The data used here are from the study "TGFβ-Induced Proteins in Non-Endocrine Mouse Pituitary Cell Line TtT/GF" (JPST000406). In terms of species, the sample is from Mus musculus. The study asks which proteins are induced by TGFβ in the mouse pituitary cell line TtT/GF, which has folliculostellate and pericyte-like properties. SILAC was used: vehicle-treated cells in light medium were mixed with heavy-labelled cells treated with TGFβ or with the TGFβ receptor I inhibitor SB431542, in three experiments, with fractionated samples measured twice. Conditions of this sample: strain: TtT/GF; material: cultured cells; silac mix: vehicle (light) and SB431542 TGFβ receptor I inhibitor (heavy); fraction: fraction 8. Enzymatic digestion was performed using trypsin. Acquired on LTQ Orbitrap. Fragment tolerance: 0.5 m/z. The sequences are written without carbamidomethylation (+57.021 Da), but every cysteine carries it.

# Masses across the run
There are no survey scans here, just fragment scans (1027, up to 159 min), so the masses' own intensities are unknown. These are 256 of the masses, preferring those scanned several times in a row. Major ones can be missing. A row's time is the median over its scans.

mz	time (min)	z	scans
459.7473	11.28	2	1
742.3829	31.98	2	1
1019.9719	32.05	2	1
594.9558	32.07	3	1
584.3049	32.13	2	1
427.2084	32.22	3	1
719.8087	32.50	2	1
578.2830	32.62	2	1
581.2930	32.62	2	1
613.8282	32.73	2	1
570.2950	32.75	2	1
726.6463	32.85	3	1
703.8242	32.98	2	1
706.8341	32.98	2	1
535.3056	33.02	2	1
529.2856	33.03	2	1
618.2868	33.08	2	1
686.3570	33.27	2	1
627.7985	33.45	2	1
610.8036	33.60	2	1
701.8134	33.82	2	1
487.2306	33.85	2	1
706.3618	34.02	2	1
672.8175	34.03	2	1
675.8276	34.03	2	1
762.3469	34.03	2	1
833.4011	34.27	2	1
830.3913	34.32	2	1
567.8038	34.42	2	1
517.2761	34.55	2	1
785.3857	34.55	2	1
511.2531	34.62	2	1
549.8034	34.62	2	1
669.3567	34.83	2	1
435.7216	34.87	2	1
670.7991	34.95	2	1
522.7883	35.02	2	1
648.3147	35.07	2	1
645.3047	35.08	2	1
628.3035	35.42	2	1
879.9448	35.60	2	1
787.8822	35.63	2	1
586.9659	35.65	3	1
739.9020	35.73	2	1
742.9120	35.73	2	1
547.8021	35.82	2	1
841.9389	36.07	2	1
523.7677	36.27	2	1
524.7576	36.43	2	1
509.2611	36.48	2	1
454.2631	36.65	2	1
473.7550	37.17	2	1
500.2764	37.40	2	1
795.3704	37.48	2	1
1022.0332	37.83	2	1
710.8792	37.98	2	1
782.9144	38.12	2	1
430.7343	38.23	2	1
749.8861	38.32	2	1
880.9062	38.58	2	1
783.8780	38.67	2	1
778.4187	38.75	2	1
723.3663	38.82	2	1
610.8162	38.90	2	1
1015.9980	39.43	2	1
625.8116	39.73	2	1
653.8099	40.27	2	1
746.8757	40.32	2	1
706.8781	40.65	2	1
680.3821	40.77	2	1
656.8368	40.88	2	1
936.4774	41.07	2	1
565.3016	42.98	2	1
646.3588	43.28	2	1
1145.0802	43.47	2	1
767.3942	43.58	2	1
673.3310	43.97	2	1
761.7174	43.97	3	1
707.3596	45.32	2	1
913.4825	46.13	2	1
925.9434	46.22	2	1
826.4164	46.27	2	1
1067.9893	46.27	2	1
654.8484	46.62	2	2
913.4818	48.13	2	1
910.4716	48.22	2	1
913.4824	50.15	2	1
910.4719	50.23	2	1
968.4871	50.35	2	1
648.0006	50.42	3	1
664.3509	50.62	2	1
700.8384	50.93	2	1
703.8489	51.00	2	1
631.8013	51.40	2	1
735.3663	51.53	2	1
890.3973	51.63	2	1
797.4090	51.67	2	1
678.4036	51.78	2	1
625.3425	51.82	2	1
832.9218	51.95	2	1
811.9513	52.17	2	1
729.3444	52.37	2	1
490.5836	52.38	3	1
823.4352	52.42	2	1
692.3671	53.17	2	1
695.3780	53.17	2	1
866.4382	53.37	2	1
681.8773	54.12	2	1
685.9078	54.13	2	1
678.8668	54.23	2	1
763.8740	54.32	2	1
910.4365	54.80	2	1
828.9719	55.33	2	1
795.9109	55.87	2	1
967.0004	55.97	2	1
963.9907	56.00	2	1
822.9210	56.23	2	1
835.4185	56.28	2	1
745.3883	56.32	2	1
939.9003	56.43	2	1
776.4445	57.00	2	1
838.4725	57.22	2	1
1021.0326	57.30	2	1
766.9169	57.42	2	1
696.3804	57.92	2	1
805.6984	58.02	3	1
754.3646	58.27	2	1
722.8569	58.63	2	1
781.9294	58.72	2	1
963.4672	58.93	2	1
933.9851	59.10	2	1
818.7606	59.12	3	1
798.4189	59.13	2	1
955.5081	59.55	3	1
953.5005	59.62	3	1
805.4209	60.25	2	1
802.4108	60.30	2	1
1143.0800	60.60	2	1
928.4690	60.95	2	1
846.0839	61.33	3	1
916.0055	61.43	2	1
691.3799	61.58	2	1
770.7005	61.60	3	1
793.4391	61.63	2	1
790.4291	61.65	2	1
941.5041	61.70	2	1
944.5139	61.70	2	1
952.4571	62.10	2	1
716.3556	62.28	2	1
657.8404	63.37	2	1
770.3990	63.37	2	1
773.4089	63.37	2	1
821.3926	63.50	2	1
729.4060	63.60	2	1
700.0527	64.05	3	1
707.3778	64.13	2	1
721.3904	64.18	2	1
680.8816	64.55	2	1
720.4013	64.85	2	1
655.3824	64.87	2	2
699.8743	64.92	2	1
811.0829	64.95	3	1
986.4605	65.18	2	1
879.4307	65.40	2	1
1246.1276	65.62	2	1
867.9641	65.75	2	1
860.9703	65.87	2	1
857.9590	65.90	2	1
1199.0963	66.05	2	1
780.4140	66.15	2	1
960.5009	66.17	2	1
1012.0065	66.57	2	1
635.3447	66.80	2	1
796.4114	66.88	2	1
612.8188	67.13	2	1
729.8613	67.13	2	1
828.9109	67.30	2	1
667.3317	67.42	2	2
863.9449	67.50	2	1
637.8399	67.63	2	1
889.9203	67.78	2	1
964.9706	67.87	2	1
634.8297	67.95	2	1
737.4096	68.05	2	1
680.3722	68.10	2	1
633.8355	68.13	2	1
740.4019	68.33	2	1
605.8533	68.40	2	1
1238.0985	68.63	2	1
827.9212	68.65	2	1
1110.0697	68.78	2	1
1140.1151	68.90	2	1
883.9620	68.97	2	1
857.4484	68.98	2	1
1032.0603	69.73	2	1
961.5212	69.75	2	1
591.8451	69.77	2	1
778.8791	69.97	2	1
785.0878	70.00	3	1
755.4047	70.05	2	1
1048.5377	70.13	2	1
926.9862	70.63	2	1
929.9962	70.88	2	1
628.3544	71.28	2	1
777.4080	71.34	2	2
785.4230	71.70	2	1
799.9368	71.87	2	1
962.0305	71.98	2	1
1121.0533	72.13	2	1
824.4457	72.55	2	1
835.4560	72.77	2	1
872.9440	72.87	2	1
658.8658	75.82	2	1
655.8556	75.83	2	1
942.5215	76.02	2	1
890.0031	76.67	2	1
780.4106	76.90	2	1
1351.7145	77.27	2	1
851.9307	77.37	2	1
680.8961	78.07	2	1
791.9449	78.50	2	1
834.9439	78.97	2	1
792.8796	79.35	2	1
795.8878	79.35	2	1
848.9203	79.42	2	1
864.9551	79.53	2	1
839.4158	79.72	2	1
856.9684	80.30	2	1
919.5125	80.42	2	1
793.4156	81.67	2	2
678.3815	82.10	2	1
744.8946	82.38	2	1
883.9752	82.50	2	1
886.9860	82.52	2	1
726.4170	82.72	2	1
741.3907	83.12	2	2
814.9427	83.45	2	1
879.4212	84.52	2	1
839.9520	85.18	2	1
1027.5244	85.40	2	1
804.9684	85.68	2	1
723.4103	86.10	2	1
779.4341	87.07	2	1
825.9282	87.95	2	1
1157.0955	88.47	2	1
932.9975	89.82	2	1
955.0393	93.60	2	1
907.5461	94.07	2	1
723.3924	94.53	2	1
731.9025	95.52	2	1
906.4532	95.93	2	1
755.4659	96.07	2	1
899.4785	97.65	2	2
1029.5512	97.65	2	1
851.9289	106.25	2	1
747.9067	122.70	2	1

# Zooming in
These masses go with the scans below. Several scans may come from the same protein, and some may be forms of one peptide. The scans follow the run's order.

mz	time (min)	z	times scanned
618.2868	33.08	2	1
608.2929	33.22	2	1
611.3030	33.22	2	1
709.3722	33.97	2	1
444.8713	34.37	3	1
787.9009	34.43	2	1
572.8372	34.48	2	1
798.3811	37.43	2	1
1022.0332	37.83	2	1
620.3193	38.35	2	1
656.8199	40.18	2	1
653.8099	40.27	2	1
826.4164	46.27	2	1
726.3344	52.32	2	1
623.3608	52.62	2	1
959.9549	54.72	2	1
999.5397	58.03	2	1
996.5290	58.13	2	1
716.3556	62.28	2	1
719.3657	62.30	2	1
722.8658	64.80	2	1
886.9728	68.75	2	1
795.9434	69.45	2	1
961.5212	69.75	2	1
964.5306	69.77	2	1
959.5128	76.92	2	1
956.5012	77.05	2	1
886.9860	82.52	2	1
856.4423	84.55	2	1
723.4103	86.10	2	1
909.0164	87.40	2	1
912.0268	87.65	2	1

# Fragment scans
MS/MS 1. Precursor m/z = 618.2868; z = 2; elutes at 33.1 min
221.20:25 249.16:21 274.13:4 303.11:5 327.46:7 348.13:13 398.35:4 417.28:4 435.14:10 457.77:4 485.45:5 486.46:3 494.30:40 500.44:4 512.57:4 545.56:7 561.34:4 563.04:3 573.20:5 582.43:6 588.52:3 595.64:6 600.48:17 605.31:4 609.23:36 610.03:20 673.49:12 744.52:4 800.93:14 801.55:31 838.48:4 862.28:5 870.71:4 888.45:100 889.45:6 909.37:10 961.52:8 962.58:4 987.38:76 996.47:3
Best match: TFVSGACDASSK(+6), probability 0.99
Ions assigned:
221.20: a2+
249.16: b2+
327.46: y3+
348.13: b3+
398.35: y4+
417.28: b4-H2O+
435.14: b4+
494.30: y10++
609.23: parent-H2O++
673.49: y6+
744.52: y7+
801.55: y8+
838.48: b8+
888.45: y9+
889.45: y9+ iso1
909.37: b9+
987.38: y10+
996.47: b10+

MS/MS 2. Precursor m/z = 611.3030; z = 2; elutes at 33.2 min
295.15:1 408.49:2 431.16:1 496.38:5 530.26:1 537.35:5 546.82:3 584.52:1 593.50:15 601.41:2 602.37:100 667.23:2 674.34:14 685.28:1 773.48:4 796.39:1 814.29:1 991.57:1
Best match: ETSMVHELNR(+6), probability 0.99
Ions assigned:
295.15: y2+
431.16: b4-H2O+
496.38: y8++
530.26: b5-H2O+
537.35: y4+
546.82: y9++
602.37: parent-H2O++
674.34: y5+
685.28: b6+
773.48: y6+
796.39: b7-H2O+

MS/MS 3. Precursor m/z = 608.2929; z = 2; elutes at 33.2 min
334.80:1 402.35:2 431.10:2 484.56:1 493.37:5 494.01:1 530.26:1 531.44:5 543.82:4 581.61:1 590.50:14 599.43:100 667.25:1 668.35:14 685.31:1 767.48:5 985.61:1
Against scan 2, this peptide measures about 6.02 Da lighter. Shared peaks include scan 2's b6+. Shifted by that mass, divided by the ion's charge: scan 2's y4+ to 531.44, y5+ to 668.35, y6+ to 767.48, y8++ to 493.37, y9++ to 543.82.
Best match: ETSMVHELNR, probability 0.99
Ions assigned:
402.35: y3+
493.37: y8++
530.26: b5-H2O+
531.44: y4+
543.82: y9++
599.43: parent-H2O++
668.35: y5+
685.31: b6+
767.48: y6+

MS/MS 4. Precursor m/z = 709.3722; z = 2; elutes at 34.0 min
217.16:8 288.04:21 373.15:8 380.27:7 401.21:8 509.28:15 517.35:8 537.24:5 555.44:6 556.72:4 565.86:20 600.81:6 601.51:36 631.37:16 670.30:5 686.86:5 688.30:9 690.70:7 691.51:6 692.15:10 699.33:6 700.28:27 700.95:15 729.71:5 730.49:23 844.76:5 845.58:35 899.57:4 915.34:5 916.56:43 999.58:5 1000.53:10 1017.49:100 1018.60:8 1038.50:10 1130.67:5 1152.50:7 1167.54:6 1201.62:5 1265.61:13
Best match: SEAITADVNHNLK(+6), probability 0.99
Ions assigned:
217.16: b2+
288.04: b3+
373.15: a4+
380.27: y3+
401.21: b4+
509.28: y9++
517.35: y4+
565.86: y10++
601.51: y11++
631.37: y5+
670.30: b7-H2O+
688.30: b7+
700.28: parent-H2O++
730.49: y6+
845.58: y7+
899.57: y8-NH3+
916.56: y8+
999.58: y9-H2O+
1000.53: y9-NH3+
1017.49: y9+
1018.60: y9+ iso1
1038.50: b10+
1130.67: y10+
1152.50: b11+
1201.62: y11+
1265.61: b12+

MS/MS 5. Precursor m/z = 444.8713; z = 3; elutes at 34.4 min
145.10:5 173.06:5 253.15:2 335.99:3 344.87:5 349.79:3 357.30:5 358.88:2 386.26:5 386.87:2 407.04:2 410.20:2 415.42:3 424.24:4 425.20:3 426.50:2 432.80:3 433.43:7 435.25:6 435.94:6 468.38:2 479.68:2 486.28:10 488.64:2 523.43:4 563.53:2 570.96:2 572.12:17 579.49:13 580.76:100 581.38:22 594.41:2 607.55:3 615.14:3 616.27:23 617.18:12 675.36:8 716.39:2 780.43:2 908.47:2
Best match: TADHQYMEGFK(+6), probability 0.99
Ions assigned:
145.10: a2+
173.06: b2+
357.30: y3+
415.42: b7-H2O++
424.24: b7++
425.20: b4+
486.28: y4+
523.43: y8++
572.12: y9-H2O++ or y9-NH3++
580.76: y9++
616.27: y10++
780.43: y6+
908.47: y7+

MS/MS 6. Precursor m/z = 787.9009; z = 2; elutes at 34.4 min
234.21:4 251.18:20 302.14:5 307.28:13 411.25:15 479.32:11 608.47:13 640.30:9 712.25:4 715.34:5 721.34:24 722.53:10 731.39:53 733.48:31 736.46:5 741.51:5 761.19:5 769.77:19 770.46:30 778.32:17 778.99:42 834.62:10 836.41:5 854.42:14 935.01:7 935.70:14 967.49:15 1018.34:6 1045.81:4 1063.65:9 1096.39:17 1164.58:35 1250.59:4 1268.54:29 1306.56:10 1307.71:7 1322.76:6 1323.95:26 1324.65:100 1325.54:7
Best match: IHCTQTLLEGDGPK(+6), probability 0.99
Ions assigned:
234.21: b2-NH3+
251.18: b2+
307.28: y3+
411.25: b3+
479.32: y5+
608.47: y6+
640.30: b5+
721.34: y7+
722.53: y7+ iso1
731.39: y13++
741.51: b6+
778.99: parent-H2O++
834.62: y8+
836.41: b7-H2O+
854.42: b7+
935.70: y9+
967.49: b8+
1063.65: y10+
1096.39: b9+
1164.58: y11+
1250.59: b11-H2O+
1268.54: b11+
1306.56: y12-H2O+
1324.65: y12+

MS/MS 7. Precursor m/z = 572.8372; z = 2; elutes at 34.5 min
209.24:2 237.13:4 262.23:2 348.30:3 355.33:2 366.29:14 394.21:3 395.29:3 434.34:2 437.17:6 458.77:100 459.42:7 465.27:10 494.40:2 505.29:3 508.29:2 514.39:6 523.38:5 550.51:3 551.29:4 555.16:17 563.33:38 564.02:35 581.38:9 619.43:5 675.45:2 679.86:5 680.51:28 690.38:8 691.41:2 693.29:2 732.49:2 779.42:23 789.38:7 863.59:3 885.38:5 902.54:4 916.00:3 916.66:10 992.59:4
Best match: VEHVVSVLEK(+6), probability 0.99
Ions assigned:
348.30: b3-H2O+
366.29: b3+
395.29: y3+
458.77: y8++
465.27: b4+
494.40: y4+
523.38: y9++
564.02: parent-H2O++
581.38: y5+
680.51: y6+
732.49: b7-H2O+
779.42: y7+
863.59: b8+
916.66: y8+
992.59: b9+

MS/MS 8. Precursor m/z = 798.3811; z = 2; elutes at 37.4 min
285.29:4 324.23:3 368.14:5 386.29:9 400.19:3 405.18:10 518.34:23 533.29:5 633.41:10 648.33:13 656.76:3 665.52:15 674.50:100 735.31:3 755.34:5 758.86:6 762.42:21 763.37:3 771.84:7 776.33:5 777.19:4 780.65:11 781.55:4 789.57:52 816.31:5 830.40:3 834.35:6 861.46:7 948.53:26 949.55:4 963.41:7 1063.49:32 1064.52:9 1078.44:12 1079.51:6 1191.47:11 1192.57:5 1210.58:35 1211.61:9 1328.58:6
Best match: TFHFDSVEDIHSR(+6), probability 0.99
Ions assigned:
368.14: b3-H2O+
386.29: b3+
405.18: y3+
518.34: y4+
533.29: b4+
633.41: y5+
648.33: b5+
665.52: y11-H2O++
674.50: y11++
735.31: b6+
762.42: y6+
763.37: y6+ iso1
789.57: parent-H2O++
816.31: b7-H2O+
834.35: b7+
861.46: y7+
948.53: y8+
949.55: y8+ iso1
963.41: b8+
1063.49: y9+
1064.52: y9+ iso1
1078.44: b9+
1079.51: b9+ iso1
1191.47: b10+
1210.58: y10+
1211.61: y10+ iso1
1328.58: b11+

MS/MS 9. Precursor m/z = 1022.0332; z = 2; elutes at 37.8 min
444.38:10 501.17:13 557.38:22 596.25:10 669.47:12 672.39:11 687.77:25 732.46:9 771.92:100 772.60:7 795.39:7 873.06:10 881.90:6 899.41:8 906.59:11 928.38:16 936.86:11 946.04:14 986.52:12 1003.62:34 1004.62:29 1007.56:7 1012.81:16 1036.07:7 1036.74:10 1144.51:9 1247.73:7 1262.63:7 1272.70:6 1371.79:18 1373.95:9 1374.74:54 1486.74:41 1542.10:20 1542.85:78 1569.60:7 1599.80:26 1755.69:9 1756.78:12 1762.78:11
Best match: LGQSDPAPLQHQVDIYQK(+6), probability 0.99
Ions assigned:
444.38: y3+
501.17: b5+
557.38: y4+
669.47: b7+
672.39: y5+
687.77: y11++
771.92: y13++
873.06: y15++ or b16-H2O++
881.90: b16++
899.41: y7+
936.86: y16++ or b17-H2O++
946.04: b17++
1007.56: b10+
1012.81: parent-H2O++
1036.74: y8+
1144.51: b11+
1272.70: b12+
1371.79: b13+
1374.74: y11+
1486.74: b14+
1542.85: y13+
1599.80: b15+
1762.78: b16+

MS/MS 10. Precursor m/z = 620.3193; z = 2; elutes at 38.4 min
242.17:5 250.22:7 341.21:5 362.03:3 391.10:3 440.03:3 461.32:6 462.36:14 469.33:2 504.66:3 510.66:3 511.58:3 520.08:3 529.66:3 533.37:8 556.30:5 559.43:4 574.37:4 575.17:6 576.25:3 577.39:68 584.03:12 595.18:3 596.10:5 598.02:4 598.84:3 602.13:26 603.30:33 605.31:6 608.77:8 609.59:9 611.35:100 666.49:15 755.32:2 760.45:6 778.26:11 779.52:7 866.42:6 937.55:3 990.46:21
Best match: SSQASLGFPDPK(+6), probability 0.99
Ions assigned:
250.22: y2+
461.32: b5+
462.36: y4+
469.33: y9++
533.37: y10++
556.30: b6-H2O+
574.37: b6+
609.59: y5+
611.35: parent-H2O++
666.49: y6+
760.45: b8-H2O+
778.26: b8+
779.52: y7+
866.42: y8+
937.55: y9+
990.46: b10+

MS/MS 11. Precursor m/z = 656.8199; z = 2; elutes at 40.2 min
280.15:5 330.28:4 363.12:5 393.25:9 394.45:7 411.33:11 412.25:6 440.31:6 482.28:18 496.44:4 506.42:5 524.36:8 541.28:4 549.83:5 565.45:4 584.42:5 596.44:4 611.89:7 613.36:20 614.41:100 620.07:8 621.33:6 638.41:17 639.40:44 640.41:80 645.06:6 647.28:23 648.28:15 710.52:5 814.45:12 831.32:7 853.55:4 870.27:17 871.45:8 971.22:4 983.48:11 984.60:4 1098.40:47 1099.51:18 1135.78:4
Best match: TIDLCNNPMTK(+6), probability 0.99
Ions assigned:
330.28: b3+
482.28: y4+
549.83: y9++
814.45: b7-NH3+
831.32: b7+
870.27: y7+
871.45: y7+ iso1
983.48: y8+
984.60: y8+ iso1
1098.40: y9+
1099.51: y9+ iso1

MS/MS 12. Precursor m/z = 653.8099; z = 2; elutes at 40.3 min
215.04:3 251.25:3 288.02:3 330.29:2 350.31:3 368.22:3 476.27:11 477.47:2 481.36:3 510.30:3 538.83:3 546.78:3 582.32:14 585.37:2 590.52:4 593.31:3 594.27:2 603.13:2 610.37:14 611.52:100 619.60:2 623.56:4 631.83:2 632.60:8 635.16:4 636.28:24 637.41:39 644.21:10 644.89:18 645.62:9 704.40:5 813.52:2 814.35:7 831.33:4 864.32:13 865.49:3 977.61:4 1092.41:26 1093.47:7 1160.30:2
Relative to scan 11, this peptide measures about 6.02 Da lighter. Shared peaks include that scan's b3+ and b7+. Moved by the same mass, divided by the ion's charge: that scan's y4+ to 476.27, y7+ to 864.32, y8+ to 977.61, y9+ to 1092.41, y9++ to 546.78.
Best match: TIDLCNNPMTK, probability 0.99
Ions assigned:
215.04: b2+
330.29: b3+
476.27: y4+
477.47: y4+ iso1
546.78: y9++
585.37: b5-H2O+
644.89: parent-H2O++
645.62: parent-NH3++
704.40: y6+
813.52: b7-H2O+
814.35: b7-NH3+
831.33: b7+
864.32: y7+
865.49: y7+ iso1
977.61: y8+
1092.41: y9+
1093.47: y9+ iso1

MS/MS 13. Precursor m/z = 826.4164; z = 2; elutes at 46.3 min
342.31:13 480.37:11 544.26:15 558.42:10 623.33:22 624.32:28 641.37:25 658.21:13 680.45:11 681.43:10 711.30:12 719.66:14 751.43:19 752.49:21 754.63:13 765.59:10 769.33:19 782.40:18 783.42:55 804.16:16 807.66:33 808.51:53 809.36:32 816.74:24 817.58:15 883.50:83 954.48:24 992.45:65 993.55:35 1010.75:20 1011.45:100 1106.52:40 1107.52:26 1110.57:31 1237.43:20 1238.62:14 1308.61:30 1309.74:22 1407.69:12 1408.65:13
Best match: NVGTGLVGAPACGDVMK(+6), probability 0.90
Ions assigned:
480.37: y4-H2O+
623.33: b7-H2O+
624.32: b7-NH3+
641.37: b7+
680.45: b8-H2O+
751.43: b9-H2O+
752.49: b9-NH3+
883.50: y8+
954.48: y9+
1011.45: y10+
1110.57: y11+

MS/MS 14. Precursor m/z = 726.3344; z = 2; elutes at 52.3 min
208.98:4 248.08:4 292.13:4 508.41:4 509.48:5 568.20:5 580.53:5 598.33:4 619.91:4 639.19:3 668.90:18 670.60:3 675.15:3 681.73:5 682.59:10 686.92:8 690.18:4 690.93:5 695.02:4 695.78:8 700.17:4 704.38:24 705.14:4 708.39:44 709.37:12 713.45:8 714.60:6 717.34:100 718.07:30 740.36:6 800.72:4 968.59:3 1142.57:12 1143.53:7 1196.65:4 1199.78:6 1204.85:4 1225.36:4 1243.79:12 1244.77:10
Best match: no reliable match

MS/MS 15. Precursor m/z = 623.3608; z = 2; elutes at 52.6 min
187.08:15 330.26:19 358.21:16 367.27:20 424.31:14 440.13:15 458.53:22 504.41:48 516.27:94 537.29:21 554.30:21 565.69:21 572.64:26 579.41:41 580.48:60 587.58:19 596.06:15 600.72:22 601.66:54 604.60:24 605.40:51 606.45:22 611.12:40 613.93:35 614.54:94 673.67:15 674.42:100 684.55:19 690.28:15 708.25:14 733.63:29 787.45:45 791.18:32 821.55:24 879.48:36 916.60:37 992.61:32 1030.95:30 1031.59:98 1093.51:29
Best match: TLDELGIHLTK(+6), probability 0.99
Ions assigned:
187.08: a2+
330.26: b3+
367.27: y3+
504.41: y4+
516.27: y9++
554.30: b5-H2O+
614.54: parent-H2O++
674.42: y6+
787.45: y7+
879.48: b8+
916.60: y8+
992.61: b9+
1031.59: y9+
1093.51: b10+

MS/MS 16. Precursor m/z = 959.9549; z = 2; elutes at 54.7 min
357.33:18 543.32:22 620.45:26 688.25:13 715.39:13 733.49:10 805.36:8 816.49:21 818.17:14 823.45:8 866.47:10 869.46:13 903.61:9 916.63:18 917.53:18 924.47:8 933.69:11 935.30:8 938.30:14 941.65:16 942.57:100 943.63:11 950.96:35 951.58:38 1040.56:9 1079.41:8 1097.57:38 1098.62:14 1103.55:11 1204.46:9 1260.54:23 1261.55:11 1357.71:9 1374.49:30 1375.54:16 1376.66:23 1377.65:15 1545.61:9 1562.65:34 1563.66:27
Best match: IGNFLNYGSHTGDADGFK(+6), probability 0.99
Ions assigned:
357.33: y3+
543.32: y5+
715.39: y7+
805.36: b7-NH3+
816.49: y8+
818.17: y15++
903.61: y17++
935.30: y9-H2O+
950.96: parent-H2O++
1040.56: y10+
1079.41: y11-H2O+
1097.57: y11+
1098.62: y11+ iso1
1103.55: b10+
1204.46: b11+
1260.54: y12+
1374.49: y13+
1375.54: y13+ iso1
1376.66: b13+
1377.65: b13+ iso1
1545.61: b15-NH3+
1562.65: b15+
1563.66: b15+ iso1

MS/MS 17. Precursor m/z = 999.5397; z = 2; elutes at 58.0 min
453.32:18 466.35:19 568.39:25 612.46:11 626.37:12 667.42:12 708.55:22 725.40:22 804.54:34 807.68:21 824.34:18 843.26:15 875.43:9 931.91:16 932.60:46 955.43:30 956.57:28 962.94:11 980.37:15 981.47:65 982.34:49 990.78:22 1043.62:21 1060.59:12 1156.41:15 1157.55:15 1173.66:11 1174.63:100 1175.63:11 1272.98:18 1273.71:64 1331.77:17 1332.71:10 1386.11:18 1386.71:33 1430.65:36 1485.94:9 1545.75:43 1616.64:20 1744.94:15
Best match: VNVAEVLVNQGAHVDAQTK(+6), probability 0.99
Ions assigned:
453.32: y4+
568.39: y5+
612.46: b6+
667.42: y6+
708.55: b7-NH3+
725.40: b7+
804.54: y7+
824.34: b8+
875.43: y8+
932.60: y9+
990.78: parent-H2O++
1043.62: y10-NH3+
1060.59: y10+
1157.55: y11-NH3+
1174.63: y11+
1175.63: y11+ iso1
1273.71: y12+
1331.77: b13+
1332.71: b13+ iso1
1386.71: y13+
1430.65: b14+
1485.94: y14+
1545.75: b15+
1616.64: b16+
1744.94: b17+

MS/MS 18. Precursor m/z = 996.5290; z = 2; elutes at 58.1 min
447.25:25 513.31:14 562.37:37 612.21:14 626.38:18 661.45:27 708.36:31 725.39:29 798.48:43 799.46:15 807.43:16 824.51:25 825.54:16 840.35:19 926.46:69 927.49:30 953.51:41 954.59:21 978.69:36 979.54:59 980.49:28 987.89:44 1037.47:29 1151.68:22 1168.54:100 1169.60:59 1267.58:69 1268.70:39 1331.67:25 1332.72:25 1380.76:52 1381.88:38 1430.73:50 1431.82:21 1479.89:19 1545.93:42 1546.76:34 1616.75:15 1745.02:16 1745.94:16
Against scan 17, the neutral mass is about 6.02 Da lighter. The peaks in common include scan 17's b6+, b7+, b8+, b13+, b14+, b15+, b16+ and b17+. Moved by the same mass: scan 17's y4+ to 447.25, y5+ to 562.37, y6+ to 661.45, y7+ to 798.48, y9+ to 926.46.
Best match: VNVAEVLVNQGAHVDAQTK, probability 0.99
Ions assigned:
447.25: y4+
513.31: b5+
562.37: y5+
612.21: b6+
661.45: y6+
708.36: b7-NH3+
725.39: b7+
798.48: y7+
799.46: y7+ iso1
807.43: b8-NH3+
824.51: b8+
825.54: b8+ iso1
840.35: y16++
926.46: y9+
927.49: y9+ iso1
987.89: parent-H2O++
1037.47: y10-NH3+
1168.54: y11+
1169.60: y11+ iso1
1267.58: y12+
1268.70: y12+ iso1
1331.67: b13+
1332.72: b13+ iso1
1380.76: y13+
1381.88: y13+ iso1
1430.73: b14+
1431.82: b14+ iso1
1479.89: y14+
1545.93: b15+
1546.76: b15+ iso1
1616.75: b16+
1745.02: b17+
1745.94: b17+ iso1

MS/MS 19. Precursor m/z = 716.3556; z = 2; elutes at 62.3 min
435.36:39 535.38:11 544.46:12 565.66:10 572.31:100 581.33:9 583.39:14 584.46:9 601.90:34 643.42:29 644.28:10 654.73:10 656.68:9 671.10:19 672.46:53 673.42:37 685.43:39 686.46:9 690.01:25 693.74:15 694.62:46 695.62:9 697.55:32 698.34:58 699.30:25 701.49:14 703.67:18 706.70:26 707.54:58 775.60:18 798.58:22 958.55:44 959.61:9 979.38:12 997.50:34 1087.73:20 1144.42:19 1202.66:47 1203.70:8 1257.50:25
Best match: TQDECILHFLR, probability 0.99
Ions assigned:
435.36: y3+
544.46: y8++
572.31: y4+
601.90: y9++
685.43: y5+
686.46: y5+ iso1
707.54: parent-H2O++
798.58: y6+
958.55: y7+
959.61: y7+ iso1
979.38: b8-H2O+
997.50: b8+
1087.73: y8+
1144.42: b9+
1202.66: y9+
1203.70: y9+ iso1
1257.50: b10+

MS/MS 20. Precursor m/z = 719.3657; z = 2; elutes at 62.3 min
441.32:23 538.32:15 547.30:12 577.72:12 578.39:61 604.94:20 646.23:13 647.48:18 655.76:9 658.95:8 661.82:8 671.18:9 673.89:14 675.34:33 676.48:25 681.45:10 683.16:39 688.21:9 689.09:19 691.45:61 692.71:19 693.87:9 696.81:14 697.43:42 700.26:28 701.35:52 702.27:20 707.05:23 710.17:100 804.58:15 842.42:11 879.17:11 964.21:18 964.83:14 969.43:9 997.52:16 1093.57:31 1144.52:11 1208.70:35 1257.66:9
Compared with scan 19, this peptide measures about 6.02 Da heavier. Shared peaks include scan 19's b8+, b9+ and b10+. Shifted by that mass: that scan's y3+ to 441.32, y4+ to 578.39, y5+ to 691.45, y6+ to 804.58, y8+ to 1093.57.
Best match: TQDECILHFLR(+6), probability 0.99
Ions assigned:
441.32: y3+
547.30: y8++
578.39: y4+
604.94: y9++
691.45: y5+
710.17: parent-H2O++
804.58: y6+
842.42: b7-H2O+
997.52: b8+
1093.57: y8+
1144.52: b9+
1208.70: y9+
1257.66: b10+

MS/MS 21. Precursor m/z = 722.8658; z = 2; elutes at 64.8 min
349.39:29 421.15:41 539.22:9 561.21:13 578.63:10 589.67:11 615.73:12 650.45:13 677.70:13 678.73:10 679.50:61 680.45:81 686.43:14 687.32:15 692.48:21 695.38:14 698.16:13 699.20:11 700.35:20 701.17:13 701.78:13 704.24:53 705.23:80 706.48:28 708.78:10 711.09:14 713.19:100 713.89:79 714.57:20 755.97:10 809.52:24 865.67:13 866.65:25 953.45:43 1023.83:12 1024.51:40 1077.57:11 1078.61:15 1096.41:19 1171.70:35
Best match: CLFASGSPFEPVK(+6), probability 0.99
Ions assigned:
349.39: y3+
421.15: b3+
561.21: b5-H2O+
695.38: a7+
705.23: b7-H2O+
713.89: parent-H2O++
809.52: y7+
866.65: y8+
953.45: y9+
1024.51: y10+
1078.61: b10-H2O+
1096.41: b10+
1171.70: y11+

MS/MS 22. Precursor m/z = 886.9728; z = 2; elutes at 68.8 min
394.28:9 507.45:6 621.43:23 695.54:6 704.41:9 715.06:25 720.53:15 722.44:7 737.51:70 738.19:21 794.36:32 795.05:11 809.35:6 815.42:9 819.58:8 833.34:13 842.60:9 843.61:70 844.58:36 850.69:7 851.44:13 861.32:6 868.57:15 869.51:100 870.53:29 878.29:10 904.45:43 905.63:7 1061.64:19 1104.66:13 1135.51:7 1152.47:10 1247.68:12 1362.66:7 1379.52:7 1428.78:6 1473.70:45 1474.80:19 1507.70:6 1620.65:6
Best match: NANPEWNQVVNLQIK(+6), probability 0.99
Ions assigned:
394.28: y3+
507.45: y4+
621.43: y5+
720.53: y6+
737.51: y12++
794.36: y13++
809.35: b7-NH3+
819.58: y7+
878.29: parent-H2O++
1061.64: y9+
1135.51: b10-NH3+
1152.47: b10+
1247.68: y10+
1362.66: b12-NH3+
1379.52: b12+
1473.70: y12+
1474.80: y12+ iso1
1507.70: b13+
1620.65: b14+

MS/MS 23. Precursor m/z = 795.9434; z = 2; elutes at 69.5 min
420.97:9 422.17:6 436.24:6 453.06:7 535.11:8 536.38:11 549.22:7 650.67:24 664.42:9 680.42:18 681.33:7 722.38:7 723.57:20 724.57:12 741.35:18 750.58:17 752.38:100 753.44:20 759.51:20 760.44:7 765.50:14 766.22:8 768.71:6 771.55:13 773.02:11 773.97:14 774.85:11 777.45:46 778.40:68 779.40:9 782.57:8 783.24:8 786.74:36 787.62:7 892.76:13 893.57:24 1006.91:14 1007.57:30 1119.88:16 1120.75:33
Best match: SLGNVINPDTIISGGK(+6), probability 0.60 / none of these, probability 0.40
Ions assigned:
664.42: y7-NH3+
680.42: b7-H2O+
752.38: y15++
777.45: b8-H2O+
778.40: b8-NH3+ or y8-H2O+
786.74: parent-H2O++
893.57: y9+
1007.57: y10+
1120.75: y11+

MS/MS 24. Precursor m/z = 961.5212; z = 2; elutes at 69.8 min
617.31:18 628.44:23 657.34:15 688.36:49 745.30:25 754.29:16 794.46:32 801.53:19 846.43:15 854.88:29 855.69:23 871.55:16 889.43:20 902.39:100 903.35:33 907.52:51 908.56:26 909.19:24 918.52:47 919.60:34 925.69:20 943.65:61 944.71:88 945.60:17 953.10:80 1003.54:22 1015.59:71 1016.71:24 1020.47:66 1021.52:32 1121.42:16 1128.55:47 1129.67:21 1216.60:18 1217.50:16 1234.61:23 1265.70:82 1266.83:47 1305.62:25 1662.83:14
Best match: NVSDQIHLITLANNELK, probability 0.99
Ions assigned:
617.31: y5+
657.34: b6+
688.36: y6+
754.29: y13++
794.46: b7+
801.53: y7+
854.88: y15++
889.43: b8-H2O+
902.39: y8+
903.35: y8+ iso1
907.52: b8+
908.56: b8+ iso1
1003.54: b9-NH3+
1015.59: y9+
1016.71: y9+ iso1
1020.47: b9+
1021.52: b9+ iso1
1121.42: b10+
1128.55: y10+
1129.67: y10+ iso1
1216.60: b11-H2O+
1217.50: b11-H2O+ iso1
1234.61: b11+
1265.70: y11+
1266.83: y11+ iso1
1305.62: b12+
1662.83: b15+

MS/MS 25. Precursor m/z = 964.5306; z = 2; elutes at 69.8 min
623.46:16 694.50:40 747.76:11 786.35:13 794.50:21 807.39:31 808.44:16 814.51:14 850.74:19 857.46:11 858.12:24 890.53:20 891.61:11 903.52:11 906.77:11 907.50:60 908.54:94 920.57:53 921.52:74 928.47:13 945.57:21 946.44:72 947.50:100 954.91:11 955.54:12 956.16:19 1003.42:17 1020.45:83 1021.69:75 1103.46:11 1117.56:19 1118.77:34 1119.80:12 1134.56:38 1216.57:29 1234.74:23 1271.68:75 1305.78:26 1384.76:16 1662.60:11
Relative to scan 24, the neutral mass is about 6.02 Da heavier. Shared peaks include scan 24's b7+, b8+, b9+, b11+ and b12+. Shifted by that mass: scan 24's y5+ to 623.46, y6+ to 694.50, y7+ to 807.39, y8+ to 908.54, y10+ to 1134.56.
Best match: NVSDQIHLITLANNELK(+6), probability 0.99
Ions assigned:
623.46: y5+
694.50: y6+
794.50: b7+
807.39: y7+
808.44: y7+ iso1
814.51: y14++
858.12: y15++
890.53: b8-NH3+ or y8-H2O+
907.50: b8+
908.54: y8+
955.54: parent-H2O++
1003.42: b9-NH3+ or y9-H2O+
1020.45: b9+
1134.56: y10+
1216.57: b11-H2O+
1234.74: b11+
1271.68: y11+
1305.78: b12+
1384.76: y12+

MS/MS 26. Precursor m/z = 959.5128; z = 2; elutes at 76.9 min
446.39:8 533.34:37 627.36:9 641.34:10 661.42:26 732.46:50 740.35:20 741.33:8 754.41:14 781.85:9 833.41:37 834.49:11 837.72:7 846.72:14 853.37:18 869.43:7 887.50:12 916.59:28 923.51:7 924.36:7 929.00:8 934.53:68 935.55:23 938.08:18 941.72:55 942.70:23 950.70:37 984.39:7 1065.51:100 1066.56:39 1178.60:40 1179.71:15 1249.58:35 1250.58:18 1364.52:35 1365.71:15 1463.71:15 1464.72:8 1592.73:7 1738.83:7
Best match: IIEVVDAIMTTAQSHQR(+6), probability 0.99
Ions assigned:
446.39: y3+
533.34: y4+
641.34: a6+
661.42: y5+
732.46: y6+
740.35: b7+
741.33: b7+ iso1
781.85: y14++
833.41: y7+
834.49: y7+ iso1
846.72: y15++
853.37: b8+
869.43: b16++
916.59: y8-H2O+
934.53: y8+
935.55: y8+ iso1
950.70: parent-H2O++
984.39: b9+
1065.51: y9+
1066.56: y9+ iso1
1178.60: y10+
1179.71: y10+ iso1
1249.58: y11+
1250.58: y11+ iso1
1364.52: y12+
1365.71: y12+ iso1
1463.71: y13+
1464.72: y13+ iso1
1592.73: b15-NH3+

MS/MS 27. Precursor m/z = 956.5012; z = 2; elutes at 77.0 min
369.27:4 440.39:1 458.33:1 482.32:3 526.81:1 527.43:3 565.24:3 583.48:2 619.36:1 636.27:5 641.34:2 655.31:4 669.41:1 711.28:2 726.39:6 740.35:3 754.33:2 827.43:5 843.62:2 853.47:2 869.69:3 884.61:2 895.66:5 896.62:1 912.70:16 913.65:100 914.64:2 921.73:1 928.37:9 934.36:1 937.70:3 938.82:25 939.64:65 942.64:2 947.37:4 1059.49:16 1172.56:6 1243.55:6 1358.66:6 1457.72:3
Compared with scan 26, this peptide measures about 6.02 Da lighter. Recurring here: scan 26's b7+ and b8+. Shifted by that mass: scan 26's y4+ to 527.43, y5+ to 655.31, y6+ to 726.39, y7+ to 827.43, y8+ to 928.37.
Best match: IIEVVDAIMTTAQSHQR, probability 0.99
Ions assigned:
527.43: y4+
655.31: y5+
669.41: b6+
726.39: y6+
740.35: b7+
827.43: y7+
853.47: b8+
928.37: y8+
1059.49: y9+
1172.56: y10+
1243.55: y11+
1358.66: y12+
1457.72: y13+

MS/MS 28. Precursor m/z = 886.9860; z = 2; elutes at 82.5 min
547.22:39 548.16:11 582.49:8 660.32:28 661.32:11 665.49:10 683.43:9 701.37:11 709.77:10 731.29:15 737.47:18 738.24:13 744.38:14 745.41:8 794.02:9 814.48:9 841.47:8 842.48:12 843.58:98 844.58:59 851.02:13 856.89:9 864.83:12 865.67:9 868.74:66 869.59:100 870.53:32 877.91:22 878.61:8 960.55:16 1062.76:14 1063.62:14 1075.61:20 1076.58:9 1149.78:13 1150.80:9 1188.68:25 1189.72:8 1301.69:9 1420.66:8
Best match: AWDVLLDHIQSAALSK(+6), probability 0.99
Ions assigned:
582.49: y6+
877.91: parent-H2O++
960.55: y9+
1075.61: y10+
1076.58: y10+ iso1
1188.68: y11+
1189.72: y11+ iso1
1301.69: y12+
1420.66: b13+

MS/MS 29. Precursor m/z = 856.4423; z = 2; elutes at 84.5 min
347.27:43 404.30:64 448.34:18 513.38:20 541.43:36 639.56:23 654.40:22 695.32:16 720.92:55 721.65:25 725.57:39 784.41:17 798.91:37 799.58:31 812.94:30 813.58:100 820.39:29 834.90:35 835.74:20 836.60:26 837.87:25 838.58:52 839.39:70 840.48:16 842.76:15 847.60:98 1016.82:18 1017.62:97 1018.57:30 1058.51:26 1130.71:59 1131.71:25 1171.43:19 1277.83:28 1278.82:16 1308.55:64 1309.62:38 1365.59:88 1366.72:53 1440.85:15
Best match: DGVYFLYEALHGPPK(+6), probability 0.99
Ions assigned:
347.27: y3+
404.30: y4+
541.43: y5+
639.56: y11++
654.40: y6+
695.32: b6+
720.92: y12++
725.57: y7+
798.91: y14++
836.60: y8-H2O+
847.60: parent-H2O++
1017.62: y9+
1018.57: y9+ iso1
1058.51: b9+
1130.71: y10+
1131.71: y10+ iso1
1277.83: y11+
1278.82: y11+ iso1
1308.55: b11+
1309.62: b11+ iso1
1365.59: b12+
1366.72: b12+ iso1
1440.85: y12+

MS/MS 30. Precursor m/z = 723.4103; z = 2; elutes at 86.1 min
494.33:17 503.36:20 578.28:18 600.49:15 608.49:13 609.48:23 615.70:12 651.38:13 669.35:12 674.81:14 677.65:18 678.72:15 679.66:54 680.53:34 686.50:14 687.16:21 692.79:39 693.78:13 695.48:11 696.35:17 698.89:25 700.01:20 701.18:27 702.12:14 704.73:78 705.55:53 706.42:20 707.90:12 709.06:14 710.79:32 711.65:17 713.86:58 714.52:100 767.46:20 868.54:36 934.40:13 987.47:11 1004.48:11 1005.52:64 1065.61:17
Best match: LDLVHTAALMLDK(+6), probability 0.99
Ions assigned:
494.33: y4-H2O+ or y9-H2O++
503.36: y9++
578.28: b5+
609.48: y11++
651.38: a6+
696.35: y6+
714.52: parent-H2O++
767.46: y7+
868.54: y8+
934.40: b9+
1005.52: y9+
1065.61: b10+

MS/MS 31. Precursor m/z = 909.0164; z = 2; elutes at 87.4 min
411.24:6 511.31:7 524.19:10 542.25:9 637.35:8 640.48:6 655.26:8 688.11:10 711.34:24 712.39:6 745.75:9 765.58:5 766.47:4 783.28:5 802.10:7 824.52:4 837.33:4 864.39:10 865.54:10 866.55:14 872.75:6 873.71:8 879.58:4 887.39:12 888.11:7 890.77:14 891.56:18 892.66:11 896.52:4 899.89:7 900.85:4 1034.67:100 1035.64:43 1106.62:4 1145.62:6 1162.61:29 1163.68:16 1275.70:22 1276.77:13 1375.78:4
Best match: TLIDVLQPLIAEHQAR, probability 0.99
Ions assigned:
511.31: y4+
524.19: b5-H2O+
542.25: b5+
637.35: b6-H2O+
640.48: y5+
655.26: b6+
688.11: y12++
711.34: y6+
712.39: y6+ iso1
745.75: y13++
765.58: b7-H2O+
783.28: b7+
802.10: y14++
824.52: y7+
1034.67: y9+
1035.64: y9+ iso1
1106.62: b10+
1145.62: y10-NH3+
1162.61: y10+
1163.68: y10+ iso1
1275.70: y11+
1276.77: y11+ iso1

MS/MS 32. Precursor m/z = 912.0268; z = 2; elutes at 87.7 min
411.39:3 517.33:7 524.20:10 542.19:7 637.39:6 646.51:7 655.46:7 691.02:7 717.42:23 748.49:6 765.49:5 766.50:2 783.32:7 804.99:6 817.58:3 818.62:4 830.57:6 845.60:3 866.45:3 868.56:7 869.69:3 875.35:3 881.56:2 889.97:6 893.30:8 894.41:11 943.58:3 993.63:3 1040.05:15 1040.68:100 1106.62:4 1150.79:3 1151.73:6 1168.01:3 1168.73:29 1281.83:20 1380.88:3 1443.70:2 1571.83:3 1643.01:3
Against scan 31, this peptide measures about 6.02 Da heavier. Recurring here: scan 31's b6+ and b10+. Moved by the same mass: that scan's y4+ to 517.33, y5+ to 646.51, y6+ to 717.42, y7+ to 830.57, y9+ to 1040.68.
Best match: TLIDVLQPLIAEHQAR(+6), probability 0.99
Ions assigned:
517.33: y4+
524.20: b5-H2O+
637.39: b6-H2O+
646.51: y5+
655.46: b6+
691.02: y12++
717.42: y6+
748.49: y13++
765.49: b7-H2O+
804.99: y14++
830.57: y7+
943.58: y8+
993.63: b9+
1040.68: y9+
1106.62: b10+
1150.79: y10-H2O+
1151.73: y10-NH3+
1168.73: y10+
1281.83: y11+
1380.88: y12+
1571.83: b14+
1643.01: b15+

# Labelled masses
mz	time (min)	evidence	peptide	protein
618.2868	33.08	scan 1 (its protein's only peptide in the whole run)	TFVSGACDASSK(+6)	Gnb4 (rests on one peptide)
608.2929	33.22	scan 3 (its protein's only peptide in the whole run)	ETSMVHELNR	Sec61a1 (rests on one peptide)
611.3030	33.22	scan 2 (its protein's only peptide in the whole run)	ETSMVHELNR(+6)	Sec61a1 (rests on one peptide)
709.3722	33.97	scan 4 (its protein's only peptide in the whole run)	SEAITADVNHNLK(+6)	Uap1 (rests on one peptide)
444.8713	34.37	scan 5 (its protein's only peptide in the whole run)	TADHQYMEGFK(+6)	Cdc37 (rests on one peptide)
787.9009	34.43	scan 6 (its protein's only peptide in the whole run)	IHCTQTLLEGDGPK(+6)	Crabp1 (rests on one peptide)
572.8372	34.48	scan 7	VEHVVSVLEK(+6)	Uggt1
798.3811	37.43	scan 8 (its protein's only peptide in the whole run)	TFHFDSVEDIHSR(+6)	Serpinb1a (rests on one peptide)
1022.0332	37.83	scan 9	LGQSDPAPLQHQVDIYQK(+6)	Tkt
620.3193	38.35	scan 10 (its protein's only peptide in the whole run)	SSQASLGFPDPK(+6)	Nes (rests on one peptide)
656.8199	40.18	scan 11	TIDLCNNPMTK(+6)	Uggt1
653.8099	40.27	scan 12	TIDLCNNPMTK	Uggt1
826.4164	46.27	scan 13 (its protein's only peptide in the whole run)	NVGTGLVGAPACGDVMK(+6)	Iscu (rests on one peptide)
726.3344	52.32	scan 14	unassigned	-
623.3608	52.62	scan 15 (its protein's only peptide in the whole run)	TLDELGIHLTK(+6)	Eftud2 (rests on one peptide)
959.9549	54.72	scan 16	IGNFLNYGSHTGDADGFK(+6)	Inf2
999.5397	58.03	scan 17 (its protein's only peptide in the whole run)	VNVAEVLVNQGAHVDAQTK(+6)	Ank3 (rests on one peptide)
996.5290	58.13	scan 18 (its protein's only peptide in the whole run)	VNVAEVLVNQGAHVDAQTK	Ank3 (rests on one peptide)
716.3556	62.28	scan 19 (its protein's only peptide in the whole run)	TQDECILHFLR	Smarcc1 (or a close relative) (rests on one peptide)
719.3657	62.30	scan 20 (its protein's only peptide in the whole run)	TQDECILHFLR(+6)	Smarcc1 (or a close relative) (rests on one peptide)
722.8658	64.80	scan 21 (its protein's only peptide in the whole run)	CLFASGSPFEPVK(+6)	Me2 (rests on one peptide)
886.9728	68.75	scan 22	NANPEWNQVVNLQIK(+6)	Myof
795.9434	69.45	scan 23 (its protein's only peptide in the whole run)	SLGNVINPDTIISGGK(+6) (uncertain)	Iars2, if the peptide is right (rests on one peptide)
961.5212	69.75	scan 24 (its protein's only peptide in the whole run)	NVSDQIHLITLANNELK	Lrrc20 (rests on one peptide)
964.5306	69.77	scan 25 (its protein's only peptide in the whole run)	NVSDQIHLITLANNELK(+6)	Lrrc20 (rests on one peptide)
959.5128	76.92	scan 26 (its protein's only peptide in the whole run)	IIEVVDAIMTTAQSHQR(+6)	Pfkp (rests on one peptide)
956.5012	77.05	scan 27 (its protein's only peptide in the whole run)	IIEVVDAIMTTAQSHQR	Pfkp (rests on one peptide)
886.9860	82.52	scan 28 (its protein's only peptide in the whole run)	AWDVLLDHIQSAALSK(+6)	Mon2 (rests on one peptide)
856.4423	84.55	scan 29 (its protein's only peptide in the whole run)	DGVYFLYEALHGPPK(+6)	Adss2 (rests on one peptide)
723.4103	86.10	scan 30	LDLVHTAALMLDK(+6)	Snrnp200
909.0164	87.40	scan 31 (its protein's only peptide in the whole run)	TLIDVLQPLIAEHQAR	Wars1 (rests on one peptide)
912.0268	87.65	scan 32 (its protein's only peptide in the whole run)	TLIDVLQPLIAEHQAR(+6)	Wars1 (rests on one peptide)

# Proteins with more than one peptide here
- Scans 7, 11 and 12: 2 peptides of UDP-glucose:glycoprotein glucosyltransferase 1 (Uggt1, Q6P5E4). These scans cover residues 586-595 and 1489-1499 of its 1551 residues.